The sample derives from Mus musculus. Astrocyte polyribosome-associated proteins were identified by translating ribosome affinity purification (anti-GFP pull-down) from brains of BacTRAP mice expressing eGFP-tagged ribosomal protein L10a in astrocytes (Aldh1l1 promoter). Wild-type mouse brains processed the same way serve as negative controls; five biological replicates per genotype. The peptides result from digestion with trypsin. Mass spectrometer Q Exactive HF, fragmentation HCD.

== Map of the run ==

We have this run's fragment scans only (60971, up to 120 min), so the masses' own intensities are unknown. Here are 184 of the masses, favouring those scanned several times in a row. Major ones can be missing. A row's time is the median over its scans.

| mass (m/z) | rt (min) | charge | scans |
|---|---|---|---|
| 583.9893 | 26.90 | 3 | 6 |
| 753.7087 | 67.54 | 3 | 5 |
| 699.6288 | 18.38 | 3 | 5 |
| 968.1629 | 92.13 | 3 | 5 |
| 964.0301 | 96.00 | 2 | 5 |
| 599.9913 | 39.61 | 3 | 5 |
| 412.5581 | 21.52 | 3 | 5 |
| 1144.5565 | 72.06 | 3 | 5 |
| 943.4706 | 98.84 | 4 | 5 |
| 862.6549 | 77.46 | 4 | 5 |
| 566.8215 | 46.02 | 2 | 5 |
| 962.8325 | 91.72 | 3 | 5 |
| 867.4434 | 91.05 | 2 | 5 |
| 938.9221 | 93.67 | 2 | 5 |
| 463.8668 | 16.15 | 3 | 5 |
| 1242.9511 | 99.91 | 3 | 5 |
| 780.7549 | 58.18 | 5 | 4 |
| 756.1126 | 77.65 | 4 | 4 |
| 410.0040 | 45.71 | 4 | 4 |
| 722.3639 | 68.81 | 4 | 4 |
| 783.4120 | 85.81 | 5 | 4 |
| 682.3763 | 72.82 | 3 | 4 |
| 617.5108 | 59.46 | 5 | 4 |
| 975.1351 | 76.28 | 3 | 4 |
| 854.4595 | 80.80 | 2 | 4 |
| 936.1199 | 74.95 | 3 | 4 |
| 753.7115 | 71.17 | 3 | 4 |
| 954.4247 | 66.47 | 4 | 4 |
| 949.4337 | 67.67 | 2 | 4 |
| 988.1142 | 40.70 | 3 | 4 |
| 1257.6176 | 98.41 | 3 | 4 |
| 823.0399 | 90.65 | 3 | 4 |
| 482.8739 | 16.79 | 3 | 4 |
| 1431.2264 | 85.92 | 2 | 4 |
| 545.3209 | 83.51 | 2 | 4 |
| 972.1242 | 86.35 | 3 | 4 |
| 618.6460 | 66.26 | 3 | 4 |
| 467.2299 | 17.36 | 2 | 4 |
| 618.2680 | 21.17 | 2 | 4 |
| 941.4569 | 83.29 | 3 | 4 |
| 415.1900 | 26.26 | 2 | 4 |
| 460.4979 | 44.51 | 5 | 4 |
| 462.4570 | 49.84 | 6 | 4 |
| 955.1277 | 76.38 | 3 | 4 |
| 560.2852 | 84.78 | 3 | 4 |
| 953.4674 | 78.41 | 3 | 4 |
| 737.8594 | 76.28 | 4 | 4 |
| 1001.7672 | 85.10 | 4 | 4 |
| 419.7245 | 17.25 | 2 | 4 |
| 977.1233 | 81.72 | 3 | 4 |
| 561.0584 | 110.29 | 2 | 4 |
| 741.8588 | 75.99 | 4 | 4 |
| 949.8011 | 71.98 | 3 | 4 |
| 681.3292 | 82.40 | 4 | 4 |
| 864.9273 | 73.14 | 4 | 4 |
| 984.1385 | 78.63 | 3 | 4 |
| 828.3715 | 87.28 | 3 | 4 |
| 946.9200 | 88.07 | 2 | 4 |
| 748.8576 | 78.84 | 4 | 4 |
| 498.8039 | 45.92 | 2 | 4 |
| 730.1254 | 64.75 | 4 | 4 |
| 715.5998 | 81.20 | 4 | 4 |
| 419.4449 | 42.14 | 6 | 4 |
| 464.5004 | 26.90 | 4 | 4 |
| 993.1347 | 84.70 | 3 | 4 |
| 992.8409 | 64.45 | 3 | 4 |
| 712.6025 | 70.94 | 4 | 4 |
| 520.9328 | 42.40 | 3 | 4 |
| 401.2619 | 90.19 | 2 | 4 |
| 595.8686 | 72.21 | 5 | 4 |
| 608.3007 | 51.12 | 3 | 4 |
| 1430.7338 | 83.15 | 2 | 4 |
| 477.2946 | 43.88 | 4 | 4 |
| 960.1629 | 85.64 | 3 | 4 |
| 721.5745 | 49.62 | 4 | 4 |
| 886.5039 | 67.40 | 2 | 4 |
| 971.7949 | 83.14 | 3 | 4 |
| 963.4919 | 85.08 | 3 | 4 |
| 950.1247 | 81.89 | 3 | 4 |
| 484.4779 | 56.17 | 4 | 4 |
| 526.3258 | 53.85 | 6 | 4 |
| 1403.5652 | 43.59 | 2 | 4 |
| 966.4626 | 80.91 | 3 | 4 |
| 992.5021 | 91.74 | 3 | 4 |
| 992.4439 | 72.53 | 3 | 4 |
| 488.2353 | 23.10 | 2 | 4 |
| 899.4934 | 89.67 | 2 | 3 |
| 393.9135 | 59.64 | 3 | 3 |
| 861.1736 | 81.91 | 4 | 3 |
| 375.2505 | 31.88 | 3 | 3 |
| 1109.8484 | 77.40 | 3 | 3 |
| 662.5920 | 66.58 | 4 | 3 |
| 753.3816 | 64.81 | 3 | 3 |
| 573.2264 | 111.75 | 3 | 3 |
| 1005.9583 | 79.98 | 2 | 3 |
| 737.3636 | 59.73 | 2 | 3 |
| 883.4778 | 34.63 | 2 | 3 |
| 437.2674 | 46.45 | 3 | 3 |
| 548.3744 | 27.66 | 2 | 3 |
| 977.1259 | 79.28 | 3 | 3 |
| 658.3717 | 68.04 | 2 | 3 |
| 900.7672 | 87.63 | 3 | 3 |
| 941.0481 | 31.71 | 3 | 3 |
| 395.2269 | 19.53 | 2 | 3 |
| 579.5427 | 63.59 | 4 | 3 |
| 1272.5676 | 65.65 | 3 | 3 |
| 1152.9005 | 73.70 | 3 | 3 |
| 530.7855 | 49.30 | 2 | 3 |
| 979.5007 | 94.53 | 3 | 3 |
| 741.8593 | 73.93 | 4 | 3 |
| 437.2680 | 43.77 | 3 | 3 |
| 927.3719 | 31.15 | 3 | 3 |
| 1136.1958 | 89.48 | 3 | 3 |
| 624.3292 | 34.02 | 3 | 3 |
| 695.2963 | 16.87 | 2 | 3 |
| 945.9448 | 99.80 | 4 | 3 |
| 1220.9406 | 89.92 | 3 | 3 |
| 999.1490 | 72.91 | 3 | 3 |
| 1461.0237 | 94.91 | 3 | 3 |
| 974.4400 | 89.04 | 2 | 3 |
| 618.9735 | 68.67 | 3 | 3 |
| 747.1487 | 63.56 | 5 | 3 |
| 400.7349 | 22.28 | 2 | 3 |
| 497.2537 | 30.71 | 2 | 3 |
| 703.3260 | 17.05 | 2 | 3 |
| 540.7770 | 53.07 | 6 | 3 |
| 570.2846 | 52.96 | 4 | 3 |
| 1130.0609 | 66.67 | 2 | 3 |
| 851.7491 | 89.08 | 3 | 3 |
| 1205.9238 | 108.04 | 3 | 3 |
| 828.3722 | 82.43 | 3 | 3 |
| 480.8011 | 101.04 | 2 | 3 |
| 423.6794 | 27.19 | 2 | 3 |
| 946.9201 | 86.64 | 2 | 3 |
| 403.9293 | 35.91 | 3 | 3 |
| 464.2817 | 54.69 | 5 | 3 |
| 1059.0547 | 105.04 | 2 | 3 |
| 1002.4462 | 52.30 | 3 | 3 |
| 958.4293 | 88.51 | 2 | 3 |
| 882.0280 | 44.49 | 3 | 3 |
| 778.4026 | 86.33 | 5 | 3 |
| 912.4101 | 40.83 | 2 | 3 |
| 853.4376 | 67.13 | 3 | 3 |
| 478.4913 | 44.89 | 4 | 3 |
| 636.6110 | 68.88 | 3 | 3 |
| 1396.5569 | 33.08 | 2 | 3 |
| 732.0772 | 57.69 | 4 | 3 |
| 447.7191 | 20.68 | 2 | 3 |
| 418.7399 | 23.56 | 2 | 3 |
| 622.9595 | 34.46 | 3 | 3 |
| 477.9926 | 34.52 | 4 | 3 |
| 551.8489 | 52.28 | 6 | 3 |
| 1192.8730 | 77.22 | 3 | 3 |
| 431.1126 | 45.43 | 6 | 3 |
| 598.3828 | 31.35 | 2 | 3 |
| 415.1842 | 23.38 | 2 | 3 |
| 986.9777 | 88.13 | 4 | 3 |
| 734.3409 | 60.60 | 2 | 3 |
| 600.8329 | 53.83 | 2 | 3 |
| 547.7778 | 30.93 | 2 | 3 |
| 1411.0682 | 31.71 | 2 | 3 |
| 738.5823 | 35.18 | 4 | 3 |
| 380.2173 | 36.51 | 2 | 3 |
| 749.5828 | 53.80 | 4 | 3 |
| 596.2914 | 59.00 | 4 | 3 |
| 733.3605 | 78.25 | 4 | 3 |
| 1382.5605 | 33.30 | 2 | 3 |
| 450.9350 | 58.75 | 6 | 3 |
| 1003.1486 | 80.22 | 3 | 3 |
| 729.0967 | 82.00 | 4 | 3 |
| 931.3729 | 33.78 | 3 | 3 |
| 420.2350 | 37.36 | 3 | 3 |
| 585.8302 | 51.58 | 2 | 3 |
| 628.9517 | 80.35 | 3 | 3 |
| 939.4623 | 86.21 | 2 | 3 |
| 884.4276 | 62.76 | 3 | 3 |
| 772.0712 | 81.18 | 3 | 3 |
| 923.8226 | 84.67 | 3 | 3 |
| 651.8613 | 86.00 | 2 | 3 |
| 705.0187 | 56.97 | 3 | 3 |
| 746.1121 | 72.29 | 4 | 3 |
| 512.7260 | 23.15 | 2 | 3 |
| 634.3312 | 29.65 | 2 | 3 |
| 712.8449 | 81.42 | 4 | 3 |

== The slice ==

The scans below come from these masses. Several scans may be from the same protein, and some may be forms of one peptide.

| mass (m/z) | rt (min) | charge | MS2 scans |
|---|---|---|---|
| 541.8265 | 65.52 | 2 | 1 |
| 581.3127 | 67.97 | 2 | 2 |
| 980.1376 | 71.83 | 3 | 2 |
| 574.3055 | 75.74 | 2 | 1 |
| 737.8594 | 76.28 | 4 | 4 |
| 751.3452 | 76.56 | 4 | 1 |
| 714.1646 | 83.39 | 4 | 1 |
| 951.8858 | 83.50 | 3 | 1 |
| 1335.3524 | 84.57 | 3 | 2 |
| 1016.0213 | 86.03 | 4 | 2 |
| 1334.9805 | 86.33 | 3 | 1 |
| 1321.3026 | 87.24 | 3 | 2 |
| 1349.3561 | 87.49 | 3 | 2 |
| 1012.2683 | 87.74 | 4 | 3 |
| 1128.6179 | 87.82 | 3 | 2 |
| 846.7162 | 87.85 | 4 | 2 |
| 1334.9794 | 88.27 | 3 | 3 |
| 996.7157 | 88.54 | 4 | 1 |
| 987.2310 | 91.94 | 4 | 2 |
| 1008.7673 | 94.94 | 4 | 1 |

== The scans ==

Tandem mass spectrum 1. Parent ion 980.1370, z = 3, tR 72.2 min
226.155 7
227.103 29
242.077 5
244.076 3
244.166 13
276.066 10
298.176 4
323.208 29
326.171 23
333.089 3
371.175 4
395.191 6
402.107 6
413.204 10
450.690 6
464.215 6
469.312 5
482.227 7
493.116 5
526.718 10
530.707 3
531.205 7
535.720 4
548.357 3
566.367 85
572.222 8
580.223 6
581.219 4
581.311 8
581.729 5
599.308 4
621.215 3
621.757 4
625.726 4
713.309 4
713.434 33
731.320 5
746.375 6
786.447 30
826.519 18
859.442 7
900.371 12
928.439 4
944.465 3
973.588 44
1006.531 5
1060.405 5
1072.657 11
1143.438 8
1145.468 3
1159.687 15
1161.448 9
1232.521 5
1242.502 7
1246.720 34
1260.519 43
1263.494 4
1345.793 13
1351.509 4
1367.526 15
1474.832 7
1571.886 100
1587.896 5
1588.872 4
Ions assigned:
244.166: y2+ +PK
469.312: y4+ +PK
566.367: y5+ +P
713.434: y6+ +F
826.519: y7+ +I
973.588: y8+ +F
1072.657: y9+ +V
1159.687: y10+ +S
1246.720: y11+ +S
1345.793: y12+ +V
1474.832: y13+ +E
1571.886: y14+ +P
786.447: y14++
276.066: b2+ +DC(+57.02)
333.089: b3+ +G
493.116: b4+ +C(+57.02)
621.215: b5+ +K
1367.526: b11+
226.155: y2-H2O+
625.726: b10-H2O++
227.103: int. PE
298.176: int. TVP
323.208: int. PPK
326.171: int. VPE
413.204: int. PEVS
599.308: int. PEVSSV
Assignment: DC(+57.02)GC(+57.02)KP(+15.99)C(+57.02)IC(+57.02)TVPEVSSVFIFPPKPK (70%)
Protein: Ig gamma-1 chain C region secreted form (Ighg1, P01868), if the peptide is right

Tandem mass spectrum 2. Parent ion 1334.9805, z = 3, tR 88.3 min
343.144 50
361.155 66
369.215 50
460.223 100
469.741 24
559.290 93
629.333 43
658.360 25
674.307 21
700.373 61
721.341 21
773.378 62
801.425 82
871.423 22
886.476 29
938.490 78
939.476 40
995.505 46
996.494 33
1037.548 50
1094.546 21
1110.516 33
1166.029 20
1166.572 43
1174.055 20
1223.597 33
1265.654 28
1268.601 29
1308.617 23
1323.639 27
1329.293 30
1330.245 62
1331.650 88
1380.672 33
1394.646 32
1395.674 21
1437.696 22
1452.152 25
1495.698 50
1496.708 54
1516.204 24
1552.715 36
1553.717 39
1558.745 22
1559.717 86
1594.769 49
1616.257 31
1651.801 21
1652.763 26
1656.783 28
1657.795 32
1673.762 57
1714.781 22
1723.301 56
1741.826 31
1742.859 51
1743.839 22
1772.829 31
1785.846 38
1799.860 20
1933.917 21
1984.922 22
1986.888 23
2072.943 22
Ions assigned: no ion series assigned
Assignment: not identified

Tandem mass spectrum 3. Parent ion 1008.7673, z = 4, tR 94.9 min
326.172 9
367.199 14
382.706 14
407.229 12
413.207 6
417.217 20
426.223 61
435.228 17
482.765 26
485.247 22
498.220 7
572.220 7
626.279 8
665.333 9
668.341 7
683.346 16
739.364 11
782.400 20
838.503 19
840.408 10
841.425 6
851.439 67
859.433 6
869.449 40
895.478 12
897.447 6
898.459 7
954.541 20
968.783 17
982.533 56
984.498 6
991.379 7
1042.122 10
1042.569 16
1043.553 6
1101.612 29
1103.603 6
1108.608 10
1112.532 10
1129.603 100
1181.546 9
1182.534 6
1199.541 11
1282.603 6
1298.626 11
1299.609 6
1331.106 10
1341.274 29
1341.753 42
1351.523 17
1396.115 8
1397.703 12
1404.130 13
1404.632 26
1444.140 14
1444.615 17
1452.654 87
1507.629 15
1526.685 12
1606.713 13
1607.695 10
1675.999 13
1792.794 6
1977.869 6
Ions assigned: no ion series assigned
Assignment: no peptide assigned

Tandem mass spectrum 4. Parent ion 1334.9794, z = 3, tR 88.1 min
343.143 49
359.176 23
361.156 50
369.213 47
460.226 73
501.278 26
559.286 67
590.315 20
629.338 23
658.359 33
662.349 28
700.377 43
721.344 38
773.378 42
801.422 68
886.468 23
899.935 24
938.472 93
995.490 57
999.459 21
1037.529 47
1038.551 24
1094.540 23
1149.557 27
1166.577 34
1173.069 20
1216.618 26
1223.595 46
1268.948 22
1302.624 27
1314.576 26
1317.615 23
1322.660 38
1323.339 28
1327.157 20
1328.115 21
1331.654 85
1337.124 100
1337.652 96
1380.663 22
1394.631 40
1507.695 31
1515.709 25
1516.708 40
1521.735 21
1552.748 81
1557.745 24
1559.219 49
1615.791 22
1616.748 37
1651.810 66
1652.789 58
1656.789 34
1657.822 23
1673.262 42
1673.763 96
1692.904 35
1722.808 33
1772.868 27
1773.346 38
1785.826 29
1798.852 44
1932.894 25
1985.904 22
Ions assigned:
501.278: y4+
629.338: y5+ +Q
700.377: y6+ +A
801.422: y7+ +T
938.472: y8+ +H
1037.529: y9+ +V
1166.577: y10+ +E
1380.663: y12+ +DV
1552.748: y13+ +D(+57.02)
1651.810: y14+ +V
1798.852: y15+ +F
899.935: y15++
1223.595: y20++
1515.709: y25++
1559.219: y26++ +S
1615.791: y27++ +I
1673.262: y28++ +D
1722.808: y29++ +V
361.156: b3+ +VTC(+57.02)
460.226: b4+ +V
559.286: b5+ +V
658.359: b6+ +V
773.378: b7+ +D
886.468: b8+ +I
1216.618: b11+ +SKD
1331.654: b12+ +D
1557.745: b14+ +PE
1656.789: b15+ +V
1149.557: y10-NH3+
1328.115: y22-NH3++
343.143: b3-H2O+
359.176: int. C(+57.02)VV
1673.763: y28++ 13C
Assignment: VTC(+57.02)VVVDISKDDPEVQFSWFVD(+57.02)DVEVHTAQTQPR (55%); alternatively VTC(+57.02)VVVDISKDDPEVQFSWFVDD(+57.02)VEVHTAQTQPR (10%); alternatively VTC(+57.02)VVVDISKDDPEVQFSWFVDDVE(+57.02)VHTAQTQPR (5%)
Protein: Ig gamma-1 chain C region secreted form (Ighg1, P01868), if the peptide is right

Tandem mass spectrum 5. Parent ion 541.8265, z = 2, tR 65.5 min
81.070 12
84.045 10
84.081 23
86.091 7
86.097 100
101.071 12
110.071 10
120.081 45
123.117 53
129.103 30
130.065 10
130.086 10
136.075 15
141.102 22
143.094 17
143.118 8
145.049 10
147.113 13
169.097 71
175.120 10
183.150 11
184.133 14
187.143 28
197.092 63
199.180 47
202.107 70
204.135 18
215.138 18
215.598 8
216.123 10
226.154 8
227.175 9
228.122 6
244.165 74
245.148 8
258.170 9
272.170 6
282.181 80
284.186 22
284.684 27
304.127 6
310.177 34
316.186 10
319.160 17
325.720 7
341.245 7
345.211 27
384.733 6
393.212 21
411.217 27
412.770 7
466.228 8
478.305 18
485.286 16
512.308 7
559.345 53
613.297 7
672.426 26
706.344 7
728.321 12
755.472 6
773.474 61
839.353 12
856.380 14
Ions assigned:
147.113: y1+ +K
244.165: y2+ +P
345.211: y3+ +T
559.345: y5+ +TL
672.426: y6+ +I
773.474: y7+ +T
197.092: b2+ +D(-18.01)V
310.177: b3+ +L
411.217: b4+ +T
129.103: y1-H2O+
130.086: y1-NH3+
226.154: y2-H2O+
755.472: y7-H2O+
393.212: b4-H2O+
169.097: a2+
282.181: a3+
187.143: int. LT-CO
215.138: int. LT
316.186: int. TIT
84.081: imm. K-NH3
86.097: imm. L/I
Assignment: D(-18.01)VLTITLTPK (90%)
Protein: Ig gamma-1 chain C region secreted form (Ighg1, P01868)

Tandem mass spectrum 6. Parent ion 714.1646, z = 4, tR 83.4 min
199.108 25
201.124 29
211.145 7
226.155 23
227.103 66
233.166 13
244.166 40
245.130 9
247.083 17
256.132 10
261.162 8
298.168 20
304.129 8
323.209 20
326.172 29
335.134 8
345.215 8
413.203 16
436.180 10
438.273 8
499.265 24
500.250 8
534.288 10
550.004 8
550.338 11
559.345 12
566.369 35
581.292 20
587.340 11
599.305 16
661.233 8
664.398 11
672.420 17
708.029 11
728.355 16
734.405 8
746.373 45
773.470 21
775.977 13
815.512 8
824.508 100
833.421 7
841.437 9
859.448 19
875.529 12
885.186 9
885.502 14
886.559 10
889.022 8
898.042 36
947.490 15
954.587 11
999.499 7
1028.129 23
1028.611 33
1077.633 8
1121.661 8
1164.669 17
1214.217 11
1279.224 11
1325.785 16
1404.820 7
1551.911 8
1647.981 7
Compared with scan 5, this peptide measures about 1770.99 Da heavier. Shared peaks include that scan's y2+, y3+, y5+, y6+ and y7+.
Ions assigned:
244.166: y2+ +PK
345.215: y3+ +T
559.345: y5+ +TL
672.420: y6+ +I
773.470: y7+ +T
886.559: y8+ +L
1325.785: y12+
775.977: y14++ +PK
1647.981: y15+ +P
824.508: y15++
550.004: y15+++
898.042: y16++ +F
954.587: y17++ +I
1028.129: y18++ +F
1077.633: y19++ +V
1164.669: y21++ +SS
1214.217: y22++ +V
885.186: y24+++ +PE
201.124: b2+ +TV
226.155: y2-H2O+
815.512: y15-H2O++
889.022: y16-H2O++
323.209: int. PPK
326.172: int. VPE
413.203: int. PEVS
599.305: int. PEVSSV
550.338: y15+++ 13C
Assignment: TVPEVSSVFIFPPKPKDVLTITLTPK (99%)
Protein: Ig gamma-1 chain C region secreted form (Ighg1, P01868)

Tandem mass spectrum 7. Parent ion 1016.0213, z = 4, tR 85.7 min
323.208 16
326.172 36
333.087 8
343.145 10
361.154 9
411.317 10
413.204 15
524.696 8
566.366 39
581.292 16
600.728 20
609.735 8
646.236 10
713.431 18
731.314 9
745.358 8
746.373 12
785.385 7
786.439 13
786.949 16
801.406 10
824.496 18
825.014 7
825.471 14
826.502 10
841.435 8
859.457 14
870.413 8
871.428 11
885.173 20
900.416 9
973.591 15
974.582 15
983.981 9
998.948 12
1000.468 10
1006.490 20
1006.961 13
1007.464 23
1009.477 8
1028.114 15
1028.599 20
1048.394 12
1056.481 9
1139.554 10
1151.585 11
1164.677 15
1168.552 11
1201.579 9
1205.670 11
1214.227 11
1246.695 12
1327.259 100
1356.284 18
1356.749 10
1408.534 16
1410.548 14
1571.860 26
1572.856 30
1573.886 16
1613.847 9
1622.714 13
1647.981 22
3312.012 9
Ions assigned:
1647.981: y15+
824.496: y15++
1028.114: y18++ +FIF
1164.677: y21++ +SSV
1214.227: y22++ +V
1327.259: y24++ +PE
885.173: y24+++
333.087: b2+ +D(+57.02)C(+57.02)
1048.394: b8+
524.696: b8++
1408.534: b11+ +C(+57.02)TV
646.236: b10-H2O++
323.208: int. PPK
361.154: int. C(+57.02)TV
731.314: int. PC(+57.02)IC(+57.02)TV
Assignment: D(+57.02)C(+57.02)GC(+57.02)KPC(+57.02)IC(+57.02)TVPEVSSVFIFPPKPKDVLTITLTPK (25%); alternatively DC(+57.02)GC(+57.02)K(+57.02)PC(+57.02)IC(+57.02)TVPEVSSVFIFPPKPKDVLTITLTPK (5%); alternatively (+57.02)-DC(+57.02)GC(+57.02)KPC(+57.02)IC(+57.02)TVPEVSSVFIFPPKPKDVLTITLTPK (5%)
Protein: Ig gamma-1 chain C region secreted form (Ighg1, P01868), if the peptide is right

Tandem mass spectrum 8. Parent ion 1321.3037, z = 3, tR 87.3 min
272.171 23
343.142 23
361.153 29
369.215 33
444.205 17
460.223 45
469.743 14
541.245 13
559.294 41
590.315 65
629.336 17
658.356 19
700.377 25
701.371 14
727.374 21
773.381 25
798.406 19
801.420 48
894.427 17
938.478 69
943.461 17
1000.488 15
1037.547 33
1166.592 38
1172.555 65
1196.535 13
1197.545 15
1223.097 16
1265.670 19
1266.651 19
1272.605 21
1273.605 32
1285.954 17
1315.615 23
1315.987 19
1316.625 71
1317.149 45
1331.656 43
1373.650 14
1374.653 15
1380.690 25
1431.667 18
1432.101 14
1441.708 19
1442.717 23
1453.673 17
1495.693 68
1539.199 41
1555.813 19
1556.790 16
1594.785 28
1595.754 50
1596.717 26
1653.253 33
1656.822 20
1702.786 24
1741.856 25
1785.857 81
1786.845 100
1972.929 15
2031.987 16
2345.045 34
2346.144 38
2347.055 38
Ions assigned:
272.171: y2+ +PR
629.336: y5+ +QTQ
700.377: y6+ +A
801.420: y7+ +T
938.478: y8+ +H
469.743: y8++
1037.547: y9+ +V
1166.592: y10+ +E
1265.670: y11+ +V
1380.690: y12+ +D
1495.693: y13+ +D
1594.785: y14+ +V
1741.856: y15+ +F
1373.650: y23++
361.153: b3+ +VTC(+57.02)
460.223: b4+ +V
559.294: b5+ +V
658.356: b6+ +V
773.381: b7+ +D
1331.656: b12+
1656.822: b15+ +PEV
343.142: b3-H2O+
1315.615: precursor-NH3+++
Assignment: VTC(+57.02)VVVDISKDDPEVQFSW(+15.99)FVDDVEVHTAQTQPR (65%)
Protein: Ig gamma-1 chain C region secreted form (Ighg1, P01868), if the peptide is right

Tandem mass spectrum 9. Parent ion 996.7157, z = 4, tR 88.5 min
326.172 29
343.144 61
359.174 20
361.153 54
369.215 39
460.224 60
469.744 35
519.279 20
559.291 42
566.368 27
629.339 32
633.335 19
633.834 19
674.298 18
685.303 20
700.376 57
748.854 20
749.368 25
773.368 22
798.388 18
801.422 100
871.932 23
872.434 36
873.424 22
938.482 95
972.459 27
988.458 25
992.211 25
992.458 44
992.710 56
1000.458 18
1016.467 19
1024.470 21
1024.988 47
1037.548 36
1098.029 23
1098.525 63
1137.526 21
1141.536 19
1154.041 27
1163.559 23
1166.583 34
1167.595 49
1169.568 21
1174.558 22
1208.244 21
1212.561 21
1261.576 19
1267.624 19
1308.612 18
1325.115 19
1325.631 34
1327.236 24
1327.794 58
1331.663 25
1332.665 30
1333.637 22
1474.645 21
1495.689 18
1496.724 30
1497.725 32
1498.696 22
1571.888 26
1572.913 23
Ions assigned:
629.339: y5+
700.376: y6+ +A
801.422: y7+ +T
938.482: y8+ +H
469.744: y8++
1037.548: y9+ +V
519.279: y9++
1166.583: y10+ +E
633.335: y11++ +V
872.434: y22+++
361.153: b3+ +VTC(+57.02)
460.224: b4+ +V
559.291: b5+ +V
685.303: b12++
343.144: b3-H2O+
992.211: precursor-H2O++++
992.458: precursor-NH3++++
326.172: int. PEV
359.174: int. C(+57.02)VV
633.834: y11++ 13C
992.710: precursor-NH3++++ 13C
1167.595: y10+ 13C
Assignment: VTC(+57.02)VVVDISKDDPEVQFSWFVDDVEVHTAQTQPR and a calcium ion in place of two protons (+37.947 Da), position not fixed by the fragments (40%)
Protein: Ig gamma-1 chain C region secreted form (Ighg1, P01868), if the peptide is right

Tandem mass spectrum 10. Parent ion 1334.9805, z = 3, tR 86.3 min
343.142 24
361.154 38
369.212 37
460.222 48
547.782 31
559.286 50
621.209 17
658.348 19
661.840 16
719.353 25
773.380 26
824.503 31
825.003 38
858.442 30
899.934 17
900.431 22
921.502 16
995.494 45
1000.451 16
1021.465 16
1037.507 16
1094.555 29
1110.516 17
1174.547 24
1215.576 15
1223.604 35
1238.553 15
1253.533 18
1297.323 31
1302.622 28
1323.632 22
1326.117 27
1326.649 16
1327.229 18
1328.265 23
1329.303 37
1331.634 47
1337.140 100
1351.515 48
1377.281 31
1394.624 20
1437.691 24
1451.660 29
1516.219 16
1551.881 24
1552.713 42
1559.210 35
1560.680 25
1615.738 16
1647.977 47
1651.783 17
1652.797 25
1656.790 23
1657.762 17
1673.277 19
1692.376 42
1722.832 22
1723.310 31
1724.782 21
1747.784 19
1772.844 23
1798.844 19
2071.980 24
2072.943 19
Ions assigned: no ion series assigned
Assignment: unknown

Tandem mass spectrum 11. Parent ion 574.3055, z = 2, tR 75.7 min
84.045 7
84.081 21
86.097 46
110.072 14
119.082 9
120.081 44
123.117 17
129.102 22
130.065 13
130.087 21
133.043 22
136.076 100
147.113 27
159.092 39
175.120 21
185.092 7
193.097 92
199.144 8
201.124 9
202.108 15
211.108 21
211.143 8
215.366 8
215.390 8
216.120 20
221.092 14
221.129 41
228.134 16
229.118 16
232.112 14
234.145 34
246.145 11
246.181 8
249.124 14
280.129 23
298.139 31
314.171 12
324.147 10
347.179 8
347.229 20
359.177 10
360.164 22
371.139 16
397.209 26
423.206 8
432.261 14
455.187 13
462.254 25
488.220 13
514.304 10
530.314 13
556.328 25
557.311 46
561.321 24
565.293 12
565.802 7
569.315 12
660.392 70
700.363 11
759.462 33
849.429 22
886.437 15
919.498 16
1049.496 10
Ions assigned:
147.113: y1+ +K
234.145: y2+ +S
347.229: y3+ +I
462.254: y4+ +D
561.321: y5+ +V
660.392: y6+ +V
759.462: y7+ +V
919.498: y8+ +C(+57.02)
229.118: b2+ +(+27.99)-VT
488.220: b4+ +C(+57.02)V
129.102: y1-H2O+
130.087: y1-NH3+
211.108: b2-H2O+
371.139: b3-H2O+
201.124: a2+
565.293: precursor-H2O++
314.171: int. VVD
359.177: int. C(+57.02)VV
84.081: imm. K-NH3
86.097: imm. L/I
133.043: imm. C(cam)
Assignment: (+27.99)-VTC(+57.02)VVVDISK (70%); alternatively VT(+27.99)C(+57.02)VVVDISK (15%)
Protein: Ig gamma-1 chain C region secreted form (Ighg1, P01868)

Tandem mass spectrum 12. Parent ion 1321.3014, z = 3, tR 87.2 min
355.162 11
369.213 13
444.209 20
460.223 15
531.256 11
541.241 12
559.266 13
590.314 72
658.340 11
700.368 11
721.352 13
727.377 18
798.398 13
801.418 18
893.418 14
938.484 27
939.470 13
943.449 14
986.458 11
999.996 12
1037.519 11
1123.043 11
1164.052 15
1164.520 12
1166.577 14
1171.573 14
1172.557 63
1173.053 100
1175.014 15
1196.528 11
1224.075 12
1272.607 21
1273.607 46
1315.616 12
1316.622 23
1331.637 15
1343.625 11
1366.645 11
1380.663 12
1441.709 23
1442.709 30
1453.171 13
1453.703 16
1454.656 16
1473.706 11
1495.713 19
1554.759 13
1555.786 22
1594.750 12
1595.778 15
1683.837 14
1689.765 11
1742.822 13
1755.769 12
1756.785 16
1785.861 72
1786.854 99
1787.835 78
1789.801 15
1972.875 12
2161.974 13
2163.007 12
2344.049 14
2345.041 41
Ions assigned:
700.368: y6+
801.418: y7+ +T
938.484: y8+ +H
1166.577: y10+ +EV
1380.663: y12+ +DV
1495.713: y13+ +D
1594.750: y14+ +V
460.223: b4+
1331.637: b12+
1742.822: y30-H2O++
1454.656: b25-NH3++
1315.616: precursor-NH3+++
Assignment: VTC(+57.02)VVVDISKDDPEVQFSW(+15.99)FVDDVEVHTAQTQPR (30%); alternatively VTC(+57.02)VVVDISKDDP(+15.99)EVQFSWFVDDVEVHTAQTQPR (5%)
Protein: Ig gamma-1 chain C region secreted form (Ighg1, P01868), if the peptide is right

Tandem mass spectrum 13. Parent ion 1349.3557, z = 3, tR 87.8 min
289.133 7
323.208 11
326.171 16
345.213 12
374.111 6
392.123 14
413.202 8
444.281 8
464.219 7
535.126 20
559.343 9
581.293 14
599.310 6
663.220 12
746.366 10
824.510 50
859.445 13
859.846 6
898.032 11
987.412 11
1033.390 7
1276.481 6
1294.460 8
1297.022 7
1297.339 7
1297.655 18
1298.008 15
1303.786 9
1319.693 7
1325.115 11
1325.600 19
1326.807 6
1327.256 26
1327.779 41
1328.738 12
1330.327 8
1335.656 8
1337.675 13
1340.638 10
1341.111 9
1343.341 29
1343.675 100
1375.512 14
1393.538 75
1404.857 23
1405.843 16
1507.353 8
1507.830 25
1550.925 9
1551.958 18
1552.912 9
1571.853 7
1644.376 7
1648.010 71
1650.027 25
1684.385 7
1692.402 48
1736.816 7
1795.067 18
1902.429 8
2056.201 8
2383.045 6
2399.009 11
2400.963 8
Ions assigned:
345.213: y3+ +TPK
559.343: y5+ +TL
1550.925: y14+
1648.010: y15+ +P
824.510: y15++
1795.067: y16+ +F
898.032: y16++
1327.256: y24++
1507.353: y27++ +C(+57.02)TV
1692.402: y30++ +PC(+57.02)I
535.126: b4+
663.220: b5+ +K
1033.390: b8+ +PC(+57.02)I
1294.460: b10+ +C(+57.02)T
1393.538: b11+ +V
859.846: b14++ +PEV
2399.009: b20+
1276.481: b10-H2O+
1375.512: b11-H2O+
987.412: b17-H2O++
1343.341: precursor-H2O+++
1343.675: precursor-NH3+++
289.133: int. C(+57.02)K
323.208: int. PPK
326.171: int. VPE
413.202: int. PEVS
Assignment: (+42.01)-DC(+57.02)GC(+57.02)KPC(+57.02)IC(+57.02)TVPEVSSVFIFPPKPKDVLTITLTPK (25%)
Protein: Ig gamma-1 chain C region secreted form (Ighg1, P01868), if the peptide is right

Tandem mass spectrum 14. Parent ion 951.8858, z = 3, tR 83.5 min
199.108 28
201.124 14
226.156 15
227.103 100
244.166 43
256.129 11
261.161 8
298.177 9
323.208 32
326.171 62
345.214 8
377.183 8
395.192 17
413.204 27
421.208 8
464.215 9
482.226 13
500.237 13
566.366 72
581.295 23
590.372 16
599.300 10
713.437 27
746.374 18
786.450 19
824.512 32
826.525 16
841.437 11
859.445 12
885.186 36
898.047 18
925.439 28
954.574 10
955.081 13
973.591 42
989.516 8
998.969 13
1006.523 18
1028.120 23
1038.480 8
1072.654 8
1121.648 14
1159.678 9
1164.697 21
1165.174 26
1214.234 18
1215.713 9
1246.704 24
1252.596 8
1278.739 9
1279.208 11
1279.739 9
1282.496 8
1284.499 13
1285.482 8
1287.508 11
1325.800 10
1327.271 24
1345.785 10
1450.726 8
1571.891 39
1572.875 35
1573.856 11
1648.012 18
The same neutral mass as scan 6, in a different charge state and at about the same time. Shared peaks include that scan's y12+, y15+, y15++, y16++, y17++, y18++, y22++ and y24+++.
Ions assigned:
244.166: y2+ +PK
345.214: y3+ +T
1325.800: y12+
1648.012: y15+ +PPK
824.512: y15++
898.047: y16++ +F
954.574: y17++ +I
1028.120: y18++ +F
1164.697: y21++ +SSV
1214.234: y22++ +V
1278.739: y23++ +E
1327.271: y24++ +P
885.186: y24+++
201.124: b2+ +TV
298.177: b3+ +P
226.156: y2-H2O+
1246.704: b23-NH3++
323.208: int. PPK
326.171: int. VPE
413.204: int. PEVS
421.208: int. SSVF
500.237: int. PEVSS
955.081: y17++ 13C
Assignment: TVPEVSSVFIFPPKPKDVLTITLTPK (90%)
Protein: Ig gamma-1 chain C region secreted form (Ighg1, P01868)

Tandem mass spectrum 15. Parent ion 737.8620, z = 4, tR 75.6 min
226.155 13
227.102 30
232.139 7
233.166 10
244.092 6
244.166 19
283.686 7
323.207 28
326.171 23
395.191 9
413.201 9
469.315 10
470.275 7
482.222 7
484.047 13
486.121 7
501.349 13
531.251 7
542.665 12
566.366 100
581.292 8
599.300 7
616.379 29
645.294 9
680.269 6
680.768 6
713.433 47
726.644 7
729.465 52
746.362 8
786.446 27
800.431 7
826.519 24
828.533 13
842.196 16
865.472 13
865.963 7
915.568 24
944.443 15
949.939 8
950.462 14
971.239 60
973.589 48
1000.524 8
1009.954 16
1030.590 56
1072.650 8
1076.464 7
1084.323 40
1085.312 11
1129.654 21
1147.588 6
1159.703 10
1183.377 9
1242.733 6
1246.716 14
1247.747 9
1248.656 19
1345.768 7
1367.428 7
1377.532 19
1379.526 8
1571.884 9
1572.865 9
Ions assigned:
244.166: y2+ +PK
469.315: y4+ +PK
566.366: y5+ +P
283.686: y5++
713.433: y6+ +F
826.519: y7+ +I
973.589: y8+ +F
1072.650: y9+ +V
1159.703: y10+ +S
1246.716: y11+ +S
1571.884: y14+ +PEV
786.446: y14++
1377.532: b11+
226.155: y2-H2O+
680.269: b11-H2O++
680.768: b11-NH3++
323.207: int. PPK
326.171: int. VPE
413.201: int. PEVS
470.275: int. FPPK
599.300: int. PEVSSV
Assignment: (+26.02)-DC(+57.02)GC(+57.02)KPC(+57.02)IC(+57.02)TVPEVSSVFIFPPKPK (30%)
Protein: Ig gamma-1 chain C region secreted form (Ighg1, P01868), if the peptide is right

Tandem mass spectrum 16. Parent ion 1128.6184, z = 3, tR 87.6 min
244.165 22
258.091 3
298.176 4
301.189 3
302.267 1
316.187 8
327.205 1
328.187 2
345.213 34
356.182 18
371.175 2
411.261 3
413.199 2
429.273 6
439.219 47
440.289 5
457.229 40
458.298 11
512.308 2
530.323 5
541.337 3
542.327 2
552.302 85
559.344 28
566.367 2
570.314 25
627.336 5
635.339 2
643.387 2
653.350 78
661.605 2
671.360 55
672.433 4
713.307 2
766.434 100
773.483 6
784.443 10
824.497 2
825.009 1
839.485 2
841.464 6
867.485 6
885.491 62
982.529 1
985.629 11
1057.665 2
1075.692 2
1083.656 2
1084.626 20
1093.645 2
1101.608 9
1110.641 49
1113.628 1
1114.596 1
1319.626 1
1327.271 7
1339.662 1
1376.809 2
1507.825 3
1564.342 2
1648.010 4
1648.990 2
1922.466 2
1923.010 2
Against scan 14, this peptide measures about 530.20 Da heavier. Recurring here: scan 14's y2+, y3+, y15+, y15++ and y24++.
Ions assigned:
244.165: y2+ +PK
345.213: y3+ +T
458.298: y4+ +L
559.344: y5+ +T
672.433: y6+ +I
773.483: y7+ +T
985.629: y9+ +VL
1648.010: y15+
824.497: y15++
1327.271: y24++
1376.809: y25++ +V
258.091: b2+ +PC(+57.02)
371.175: b3+ +I
327.205: y3-H2O+
328.187: y3-NH3+
440.289: y4-H2O+
541.337: y5-H2O+
542.327: y5-NH3+
713.307: b6-H2O+
Assignment: PC(+57.02)IC(+57.02)TVPEVSSVFIFPPKPKDVLTITLTPK (90%)
Protein: Ig gamma-1 chain C region secreted form (Ighg1, P01868)

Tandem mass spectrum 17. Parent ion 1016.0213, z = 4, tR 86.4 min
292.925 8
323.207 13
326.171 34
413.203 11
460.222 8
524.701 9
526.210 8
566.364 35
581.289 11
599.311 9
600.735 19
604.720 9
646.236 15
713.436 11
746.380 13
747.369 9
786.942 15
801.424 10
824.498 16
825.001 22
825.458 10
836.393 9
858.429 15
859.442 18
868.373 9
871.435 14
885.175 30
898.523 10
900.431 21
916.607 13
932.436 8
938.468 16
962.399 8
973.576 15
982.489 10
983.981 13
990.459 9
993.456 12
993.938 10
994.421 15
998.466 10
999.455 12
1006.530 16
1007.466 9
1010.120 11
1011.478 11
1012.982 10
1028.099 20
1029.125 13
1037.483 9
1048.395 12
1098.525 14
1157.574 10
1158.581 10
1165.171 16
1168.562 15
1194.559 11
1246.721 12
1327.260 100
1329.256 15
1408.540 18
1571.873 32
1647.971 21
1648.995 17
Ions assigned:
824.498: y15++
1028.099: y18++ +FIF
1327.260: y24++
885.175: y24+++
1048.395: b8+
524.701: b8++
604.720: b9++ +C(+57.02)
1408.540: b11+ +TV
646.236: b10-H2O++
323.207: int. PPK
326.171: int. VPE
413.203: int. PEVS
825.001: y15++ 13C
Assignment: D(+57.02)C(+57.02)GC(+57.02)KPC(+57.02)IC(+57.02)TVPEVSSVFIFPPKPKDVLTITLTPK (20%); alternatively DC(+57.02)GC(+57.02)K(+57.02)PC(+57.02)IC(+57.02)TVPEVSSVFIFPPKPKDVLTITLTPK (10%)
Protein: Ig gamma-1 chain C region secreted form (Ighg1, P01868), if the peptide is right

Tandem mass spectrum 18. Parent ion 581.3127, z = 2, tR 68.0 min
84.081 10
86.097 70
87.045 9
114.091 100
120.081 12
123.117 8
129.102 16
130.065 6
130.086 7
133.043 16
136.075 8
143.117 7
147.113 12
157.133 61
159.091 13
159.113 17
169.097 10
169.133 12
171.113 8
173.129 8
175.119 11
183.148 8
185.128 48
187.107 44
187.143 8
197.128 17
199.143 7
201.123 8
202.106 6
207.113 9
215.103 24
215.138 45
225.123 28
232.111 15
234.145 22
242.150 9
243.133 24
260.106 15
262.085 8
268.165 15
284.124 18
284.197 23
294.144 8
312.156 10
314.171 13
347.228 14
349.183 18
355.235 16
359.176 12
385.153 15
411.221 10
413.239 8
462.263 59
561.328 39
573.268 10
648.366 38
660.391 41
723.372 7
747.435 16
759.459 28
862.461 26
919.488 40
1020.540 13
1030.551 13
Ions assigned:
147.113: y1+ +K
234.145: y2+ +S
347.228: y3+ +I
561.328: y5+ +VD
660.391: y6+ +V
759.459: y7+ +V
919.488: y8+ +C(+57.02)
1020.540: y9+ +T
243.133: b2+ +(+42.01)-VT
129.102: y1-H2O+
130.086: y1-NH3+
225.123: b2-H2O+
385.153: b3-H2O+
114.091: a1+
215.138: a2+
173.129: int. IS-CO
187.107: int. VD-CO
199.143: int. VV
201.123: int. IS
215.103: int. VD
232.111: int. C(+57.02)V-CO
260.106: int. C(+57.02)V
262.085: int. TC(+57.02)
314.171: int. VVD
359.176: int. C(+57.02)VV
413.239: int. VVVD
84.081: imm. K-NH3
86.097: imm. L/I
133.043: imm. C(cam)
Assignment: (+42.01)-VTC(+57.02)VVVDISK (80%)
Protein: Ig gamma-1 chain C region secreted form (Ighg1, P01868), if the peptide is right

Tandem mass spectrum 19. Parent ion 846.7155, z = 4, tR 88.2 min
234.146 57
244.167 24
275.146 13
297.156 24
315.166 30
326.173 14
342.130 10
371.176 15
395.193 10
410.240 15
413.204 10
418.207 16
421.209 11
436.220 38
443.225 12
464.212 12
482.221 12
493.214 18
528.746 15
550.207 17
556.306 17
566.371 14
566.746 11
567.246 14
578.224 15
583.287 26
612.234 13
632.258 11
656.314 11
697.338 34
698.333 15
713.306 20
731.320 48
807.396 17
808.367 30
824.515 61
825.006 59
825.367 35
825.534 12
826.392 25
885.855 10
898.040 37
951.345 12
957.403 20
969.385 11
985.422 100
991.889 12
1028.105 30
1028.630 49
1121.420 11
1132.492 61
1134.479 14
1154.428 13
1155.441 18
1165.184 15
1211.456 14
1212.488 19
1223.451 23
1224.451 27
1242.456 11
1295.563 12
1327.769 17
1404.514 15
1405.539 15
Same neutral mass as scan 16, at another charge. Shared peaks include scan 16's b3+, y2+ and y15++.
Ions assigned:
244.167: y2+ +PK
824.515: y15++
898.040: y16++ +F
1028.105: y18++ +FI
371.176: b3+ +PC(+57.02)I
632.258: b5+ +C(+57.02)T
731.320: b6+ +V
957.403: b8+ +PE
713.306: b6-H2O+
Assignment: PC(+57.02)IC(+57.02)TVPEVSSVFIFPPKPKDVLTITLTPK (90%)
Protein: Ig gamma-1 chain C region secreted form (Ighg1, P01868)

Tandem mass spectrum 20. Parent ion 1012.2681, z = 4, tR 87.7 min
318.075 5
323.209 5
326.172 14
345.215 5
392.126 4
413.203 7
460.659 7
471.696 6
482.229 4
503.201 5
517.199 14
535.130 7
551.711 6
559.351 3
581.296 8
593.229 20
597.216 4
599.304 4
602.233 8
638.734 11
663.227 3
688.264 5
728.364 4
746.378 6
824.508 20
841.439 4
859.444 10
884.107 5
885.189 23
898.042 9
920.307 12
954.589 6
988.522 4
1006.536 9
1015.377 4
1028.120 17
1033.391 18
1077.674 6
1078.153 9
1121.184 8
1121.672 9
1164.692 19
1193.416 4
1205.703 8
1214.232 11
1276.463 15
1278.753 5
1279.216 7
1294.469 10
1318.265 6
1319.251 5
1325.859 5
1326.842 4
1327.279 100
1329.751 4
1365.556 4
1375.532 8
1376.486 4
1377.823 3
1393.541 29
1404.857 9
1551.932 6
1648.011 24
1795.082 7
Relative to scan 16, the neutral mass is about 662.21 Da heavier. Shared peaks include scan 16's y3+, y5+, y15+, y15++ and y24++. Moved by the same mass: scan 16's b2+ to 920.307 (b7+ here), b3+ to 1033.391 (b8+ here).
Ions assigned:
345.215: y3+ +TPK
559.351: y5+ +TL
1648.011: y15+
824.508: y15++
1795.082: y16+ +F
898.042: y16++
954.589: y17++ +I
1028.120: y18++ +F
1121.184: y20++ +SV
1164.692: y21++ +S
1214.232: y22++ +V
1278.753: y23++ +E
1327.279: y24++ +P
885.189: y24+++
318.075: b2+ +(+42.01)-DC(+57.02)
535.130: b4+ +GC(+57.02)
663.227: b5+ +K
920.307: b7+ +PC(+57.02)
460.659: b7++
1033.391: b8+ +I
517.199: b8++
1193.416: b9+ +C(+57.02)
597.216: b9++
1294.469: b10+ +T
1393.541: b11+ +V
1205.703: y22-NH3++
1318.265: y24-H2O++
1015.377: b8-H2O+
1276.463: b10-H2O+
638.734: b10-H2O++
1375.532: b11-H2O+
688.264: b11-H2O++
1365.556: a11+
323.209: int. PPK
326.172: int. VPE
413.203: int. PEVS
599.304: int. PEVSSV
Assignment: (+42.01)-DC(+57.02)GC(+57.02)KPC(+57.02)IC(+57.02)TVPEVSSVFIFPPKPKDVLTITLTPK (85%)
Protein: Ig gamma-1 chain C region secreted form (Ighg1, P01868)

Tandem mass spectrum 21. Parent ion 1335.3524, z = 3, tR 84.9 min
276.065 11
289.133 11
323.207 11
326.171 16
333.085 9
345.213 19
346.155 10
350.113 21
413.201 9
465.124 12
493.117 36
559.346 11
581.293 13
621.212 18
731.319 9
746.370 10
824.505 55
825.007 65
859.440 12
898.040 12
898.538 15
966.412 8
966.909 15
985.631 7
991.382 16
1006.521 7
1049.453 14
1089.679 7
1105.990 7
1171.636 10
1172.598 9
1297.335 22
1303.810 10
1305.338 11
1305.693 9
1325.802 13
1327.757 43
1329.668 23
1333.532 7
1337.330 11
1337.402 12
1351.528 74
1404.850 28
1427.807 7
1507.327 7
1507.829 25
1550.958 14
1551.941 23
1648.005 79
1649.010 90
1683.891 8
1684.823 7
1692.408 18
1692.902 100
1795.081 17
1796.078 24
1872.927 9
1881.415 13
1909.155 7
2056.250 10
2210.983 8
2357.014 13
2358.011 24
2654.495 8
Against scan 20, this peptide measures about 42.01 Da lighter. The peaks in common include that scan's y3+, y5+, y15+, y15++, y16+ and y16++. Shifted by that mass: scan 20's b2+ to 276.065, b4+ to 493.117, b5+ to 621.212, b8+ to 991.382, b11+ to 1351.528.
Ions assigned:
345.213: y3+ +TPK
559.346: y5+ +TL
985.631: y9+
1325.802: y12+ +PKD
1550.958: y14+ +PK
1648.005: y15+ +P
824.505: y15++
1795.081: y16+ +F
898.040: y16++
1507.327: y27++
1692.408: y30++ +PC(+57.02)I
276.065: b2+ +DC(+57.02)
333.085: b3+ +G
493.117: b4+ +C(+57.02)
621.212: b5+ +K
991.382: b8+ +PC(+57.02)I
1351.528: b11+ +C(+57.02)TV
1683.891: y30-NH3++
1333.532: b11-H2O+
966.412: b17-H2O++
966.909: b17-NH3++
465.124: a4+
1329.668: precursor-NH3+++
323.207: int. PPK
326.171: int. VPE
346.155: int. GC(+57.02)K
413.201: int. PEVS
731.319: int. PC(+57.02)IC(+57.02)TV
825.007: y15++ 13C
898.538: y16++ 13C
1649.010: y15+ 13C
1796.078: y16+ 13C
Assignment: DC(+57.02)GC(+57.02)KPC(+57.02)IC(+57.02)TVPEVSSVFIFPPKPKDVLTITLTPK (90%)
Protein: Ig gamma-1 chain C region secreted form (Ighg1, P01868)

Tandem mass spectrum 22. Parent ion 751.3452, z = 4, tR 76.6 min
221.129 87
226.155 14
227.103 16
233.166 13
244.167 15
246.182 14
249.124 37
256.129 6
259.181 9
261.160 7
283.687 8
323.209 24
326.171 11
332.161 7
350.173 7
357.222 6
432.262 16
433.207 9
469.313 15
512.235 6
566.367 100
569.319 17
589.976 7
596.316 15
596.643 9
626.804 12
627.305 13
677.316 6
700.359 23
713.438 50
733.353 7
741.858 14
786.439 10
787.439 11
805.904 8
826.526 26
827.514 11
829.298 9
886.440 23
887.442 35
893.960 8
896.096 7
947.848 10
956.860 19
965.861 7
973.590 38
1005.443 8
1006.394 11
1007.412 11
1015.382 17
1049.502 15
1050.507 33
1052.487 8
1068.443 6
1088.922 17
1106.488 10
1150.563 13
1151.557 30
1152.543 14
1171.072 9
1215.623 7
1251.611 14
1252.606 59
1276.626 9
Ions assigned:
244.167: y2+ +PK
469.313: y4+ +PK
566.367: y5+ +P
283.687: y5++
713.438: y6+ +F
357.222: y6++
826.526: y7+ +I
973.590: y8+ +F
786.439: y14++
829.298: b13++
965.861: b16++ +VSS
1015.382: b17++ +V
1088.922: b18++ +F
226.155: y2-H2O+
956.860: b16-H2O++
1006.394: b17-H2O++
323.209: int. PPK
326.171: int. VPE
Assignment: DC(+57.02)GC(+57.02)KPC(+57.02)IC(+57.02)T(+79.97)VPEVSSVFIFPPKPK (80%)
Protein: Ig gamma-1 chain C region secreted form (Ighg1, P01868), if the peptide is right

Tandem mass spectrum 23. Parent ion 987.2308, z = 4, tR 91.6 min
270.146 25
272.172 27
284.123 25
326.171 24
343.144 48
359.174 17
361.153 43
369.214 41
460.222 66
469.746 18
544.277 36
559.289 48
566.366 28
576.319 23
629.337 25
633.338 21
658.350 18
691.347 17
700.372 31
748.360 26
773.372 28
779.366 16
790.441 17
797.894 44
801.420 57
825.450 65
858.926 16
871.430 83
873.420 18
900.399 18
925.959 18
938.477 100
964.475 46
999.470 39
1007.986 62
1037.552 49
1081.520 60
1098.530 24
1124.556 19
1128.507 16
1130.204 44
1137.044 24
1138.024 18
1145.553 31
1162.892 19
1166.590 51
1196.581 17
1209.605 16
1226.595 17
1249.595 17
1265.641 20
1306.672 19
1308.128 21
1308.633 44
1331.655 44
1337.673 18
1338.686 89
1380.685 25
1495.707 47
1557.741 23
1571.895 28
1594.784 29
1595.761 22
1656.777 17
Ions assigned:
272.172: y2+ +PR
629.337: y5+ +QTQ
700.372: y6+ +A
801.420: y7+ +T
938.477: y8+ +H
469.746: y8++
1037.552: y9+ +V
1166.590: y10+ +E
1265.641: y11+ +V
633.338: y11++
1380.685: y12+ +D
1495.707: y13+ +D
748.360: y13++
1594.784: y14+ +V
797.894: y14++
871.430: y15++ +F
964.475: y16++ +W
1007.986: y17++ +S
1081.520: y18++ +F
1145.553: y19++ +Q
1308.128: y22++ +PEV
1162.892: y30+++
361.153: b3+ +VTC(+57.02)
460.222: b4+ +V
559.289: b5+ +V
658.350: b6+ +V
773.372: b7+ +D
1331.655: b12+
1557.741: b14+ +PE
779.366: b14++
999.470: y17-NH3++
1137.044: y19-NH3++
343.144: b3-H2O+
326.171: int. PEV
359.174: int. C(+57.02)VV
1308.633: y22++ 13C
Assignment: VTC(+57.02)VVVDISKDDPEVQFSWFVDDVEVHTAQTQPR (99%)
Protein: Ig gamma-1 chain C region secreted form (Ighg1, P01868)

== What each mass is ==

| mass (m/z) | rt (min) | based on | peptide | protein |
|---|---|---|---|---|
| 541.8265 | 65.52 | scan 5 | D(-18.01)VLTITLTPK | Ighg1 |
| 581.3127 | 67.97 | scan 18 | (+42.01)-VTC(+57.02)VVVDISK (uncertain) | Ighg1, if the peptide is right |
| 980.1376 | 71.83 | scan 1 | DC(+57.02)GC(+57.02)KP(+15.99)C(+57.02)IC(+57.02)TVPEVSSVFIFPPKPK (uncertain) | Ighg1, if the peptide is right |
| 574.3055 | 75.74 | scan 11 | (+27.99)-VTC(+57.02)VVVDISK (site uncertain) | Ighg1 |
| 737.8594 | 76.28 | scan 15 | (+26.02)-DC(+57.02)GC(+57.02)KPC(+57.02)IC(+57.02)TVPEVSSVFIFPPKPK (only a guess) | Ighg1, if the peptide is right |
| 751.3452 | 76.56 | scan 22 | DC(+57.02)GC(+57.02)KPC(+57.02)IC(+57.02)T(+79.97)VPEVSSVFIFPPKPK (uncertain) | Ighg1, if the peptide is right |
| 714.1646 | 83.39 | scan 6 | TVPEVSSVFIFPPKPKDVLTITLTPK | Ighg1 |
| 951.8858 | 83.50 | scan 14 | TVPEVSSVFIFPPKPKDVLTITLTPK | Ighg1 |
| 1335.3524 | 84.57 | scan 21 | DC(+57.02)GC(+57.02)KPC(+57.02)IC(+57.02)TVPEVSSVFIFPPKPKDVLTITLTPK | Ighg1 |
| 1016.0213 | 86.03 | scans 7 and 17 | D(+57.02)C(+57.02)GC(+57.02)KPC(+57.02)IC(+57.02)TVPEVSSVFIFPPKPKDVLTITLTPK (only a guess) | Ighg1, if the peptide is right |
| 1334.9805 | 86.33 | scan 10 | unknown | - |
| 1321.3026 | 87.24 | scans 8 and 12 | VTC(+57.02)VVVDISKDDPEVQFSW(+15.99)FVDDVEVHTAQTQPR (uncertain) | Ighg1, if the peptide is right |
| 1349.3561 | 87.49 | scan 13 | (+42.01)-DC(+57.02)GC(+57.02)KPC(+57.02)IC(+57.02)TVPEVSSVFIFPPKPKDVLTITLTPK (only a guess) | Ighg1, if the peptide is right |
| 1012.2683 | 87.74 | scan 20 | (+42.01)-DC(+57.02)GC(+57.02)KPC(+57.02)IC(+57.02)TVPEVSSVFIFPPKPKDVLTITLTPK | Ighg1 |
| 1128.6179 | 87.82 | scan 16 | PC(+57.02)IC(+57.02)TVPEVSSVFIFPPKPKDVLTITLTPK | Ighg1 |
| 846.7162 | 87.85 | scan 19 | PC(+57.02)IC(+57.02)TVPEVSSVFIFPPKPKDVLTITLTPK | Ighg1 |
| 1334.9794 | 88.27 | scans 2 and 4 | VTC(+57.02)VVVDISKDDPEVQFSWFVD(+57.02)DVEVHTAQTQPR (uncertain) | Ighg1, if the peptide is right |
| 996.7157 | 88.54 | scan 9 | VTC(+57.02)VVVDISKDDPEVQFSWFVDDVEVHTAQTQPR with a calcium ion in place of two protons (+37.947 Da); the site is not settled (only a guess) | Ighg1, if the peptide is right |
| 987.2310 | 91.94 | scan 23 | VTC(+57.02)VVVDISKDDPEVQFSWFVDDVEVHTAQTQPR | Ighg1 |
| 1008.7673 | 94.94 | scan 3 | unknown | - |

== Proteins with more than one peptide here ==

- Scans 5, 6, 11, 14, 16, 19, 20, 21 and 23: 6 peptides of Ig gamma-1 chain C region secreted form (Ighg1, P01868). These scans cover residues 101-169 of its 324 residues. Scans 1, 4, 7, 8, 9, 12, 13, 15, 17, 18 and 22 may belong here too.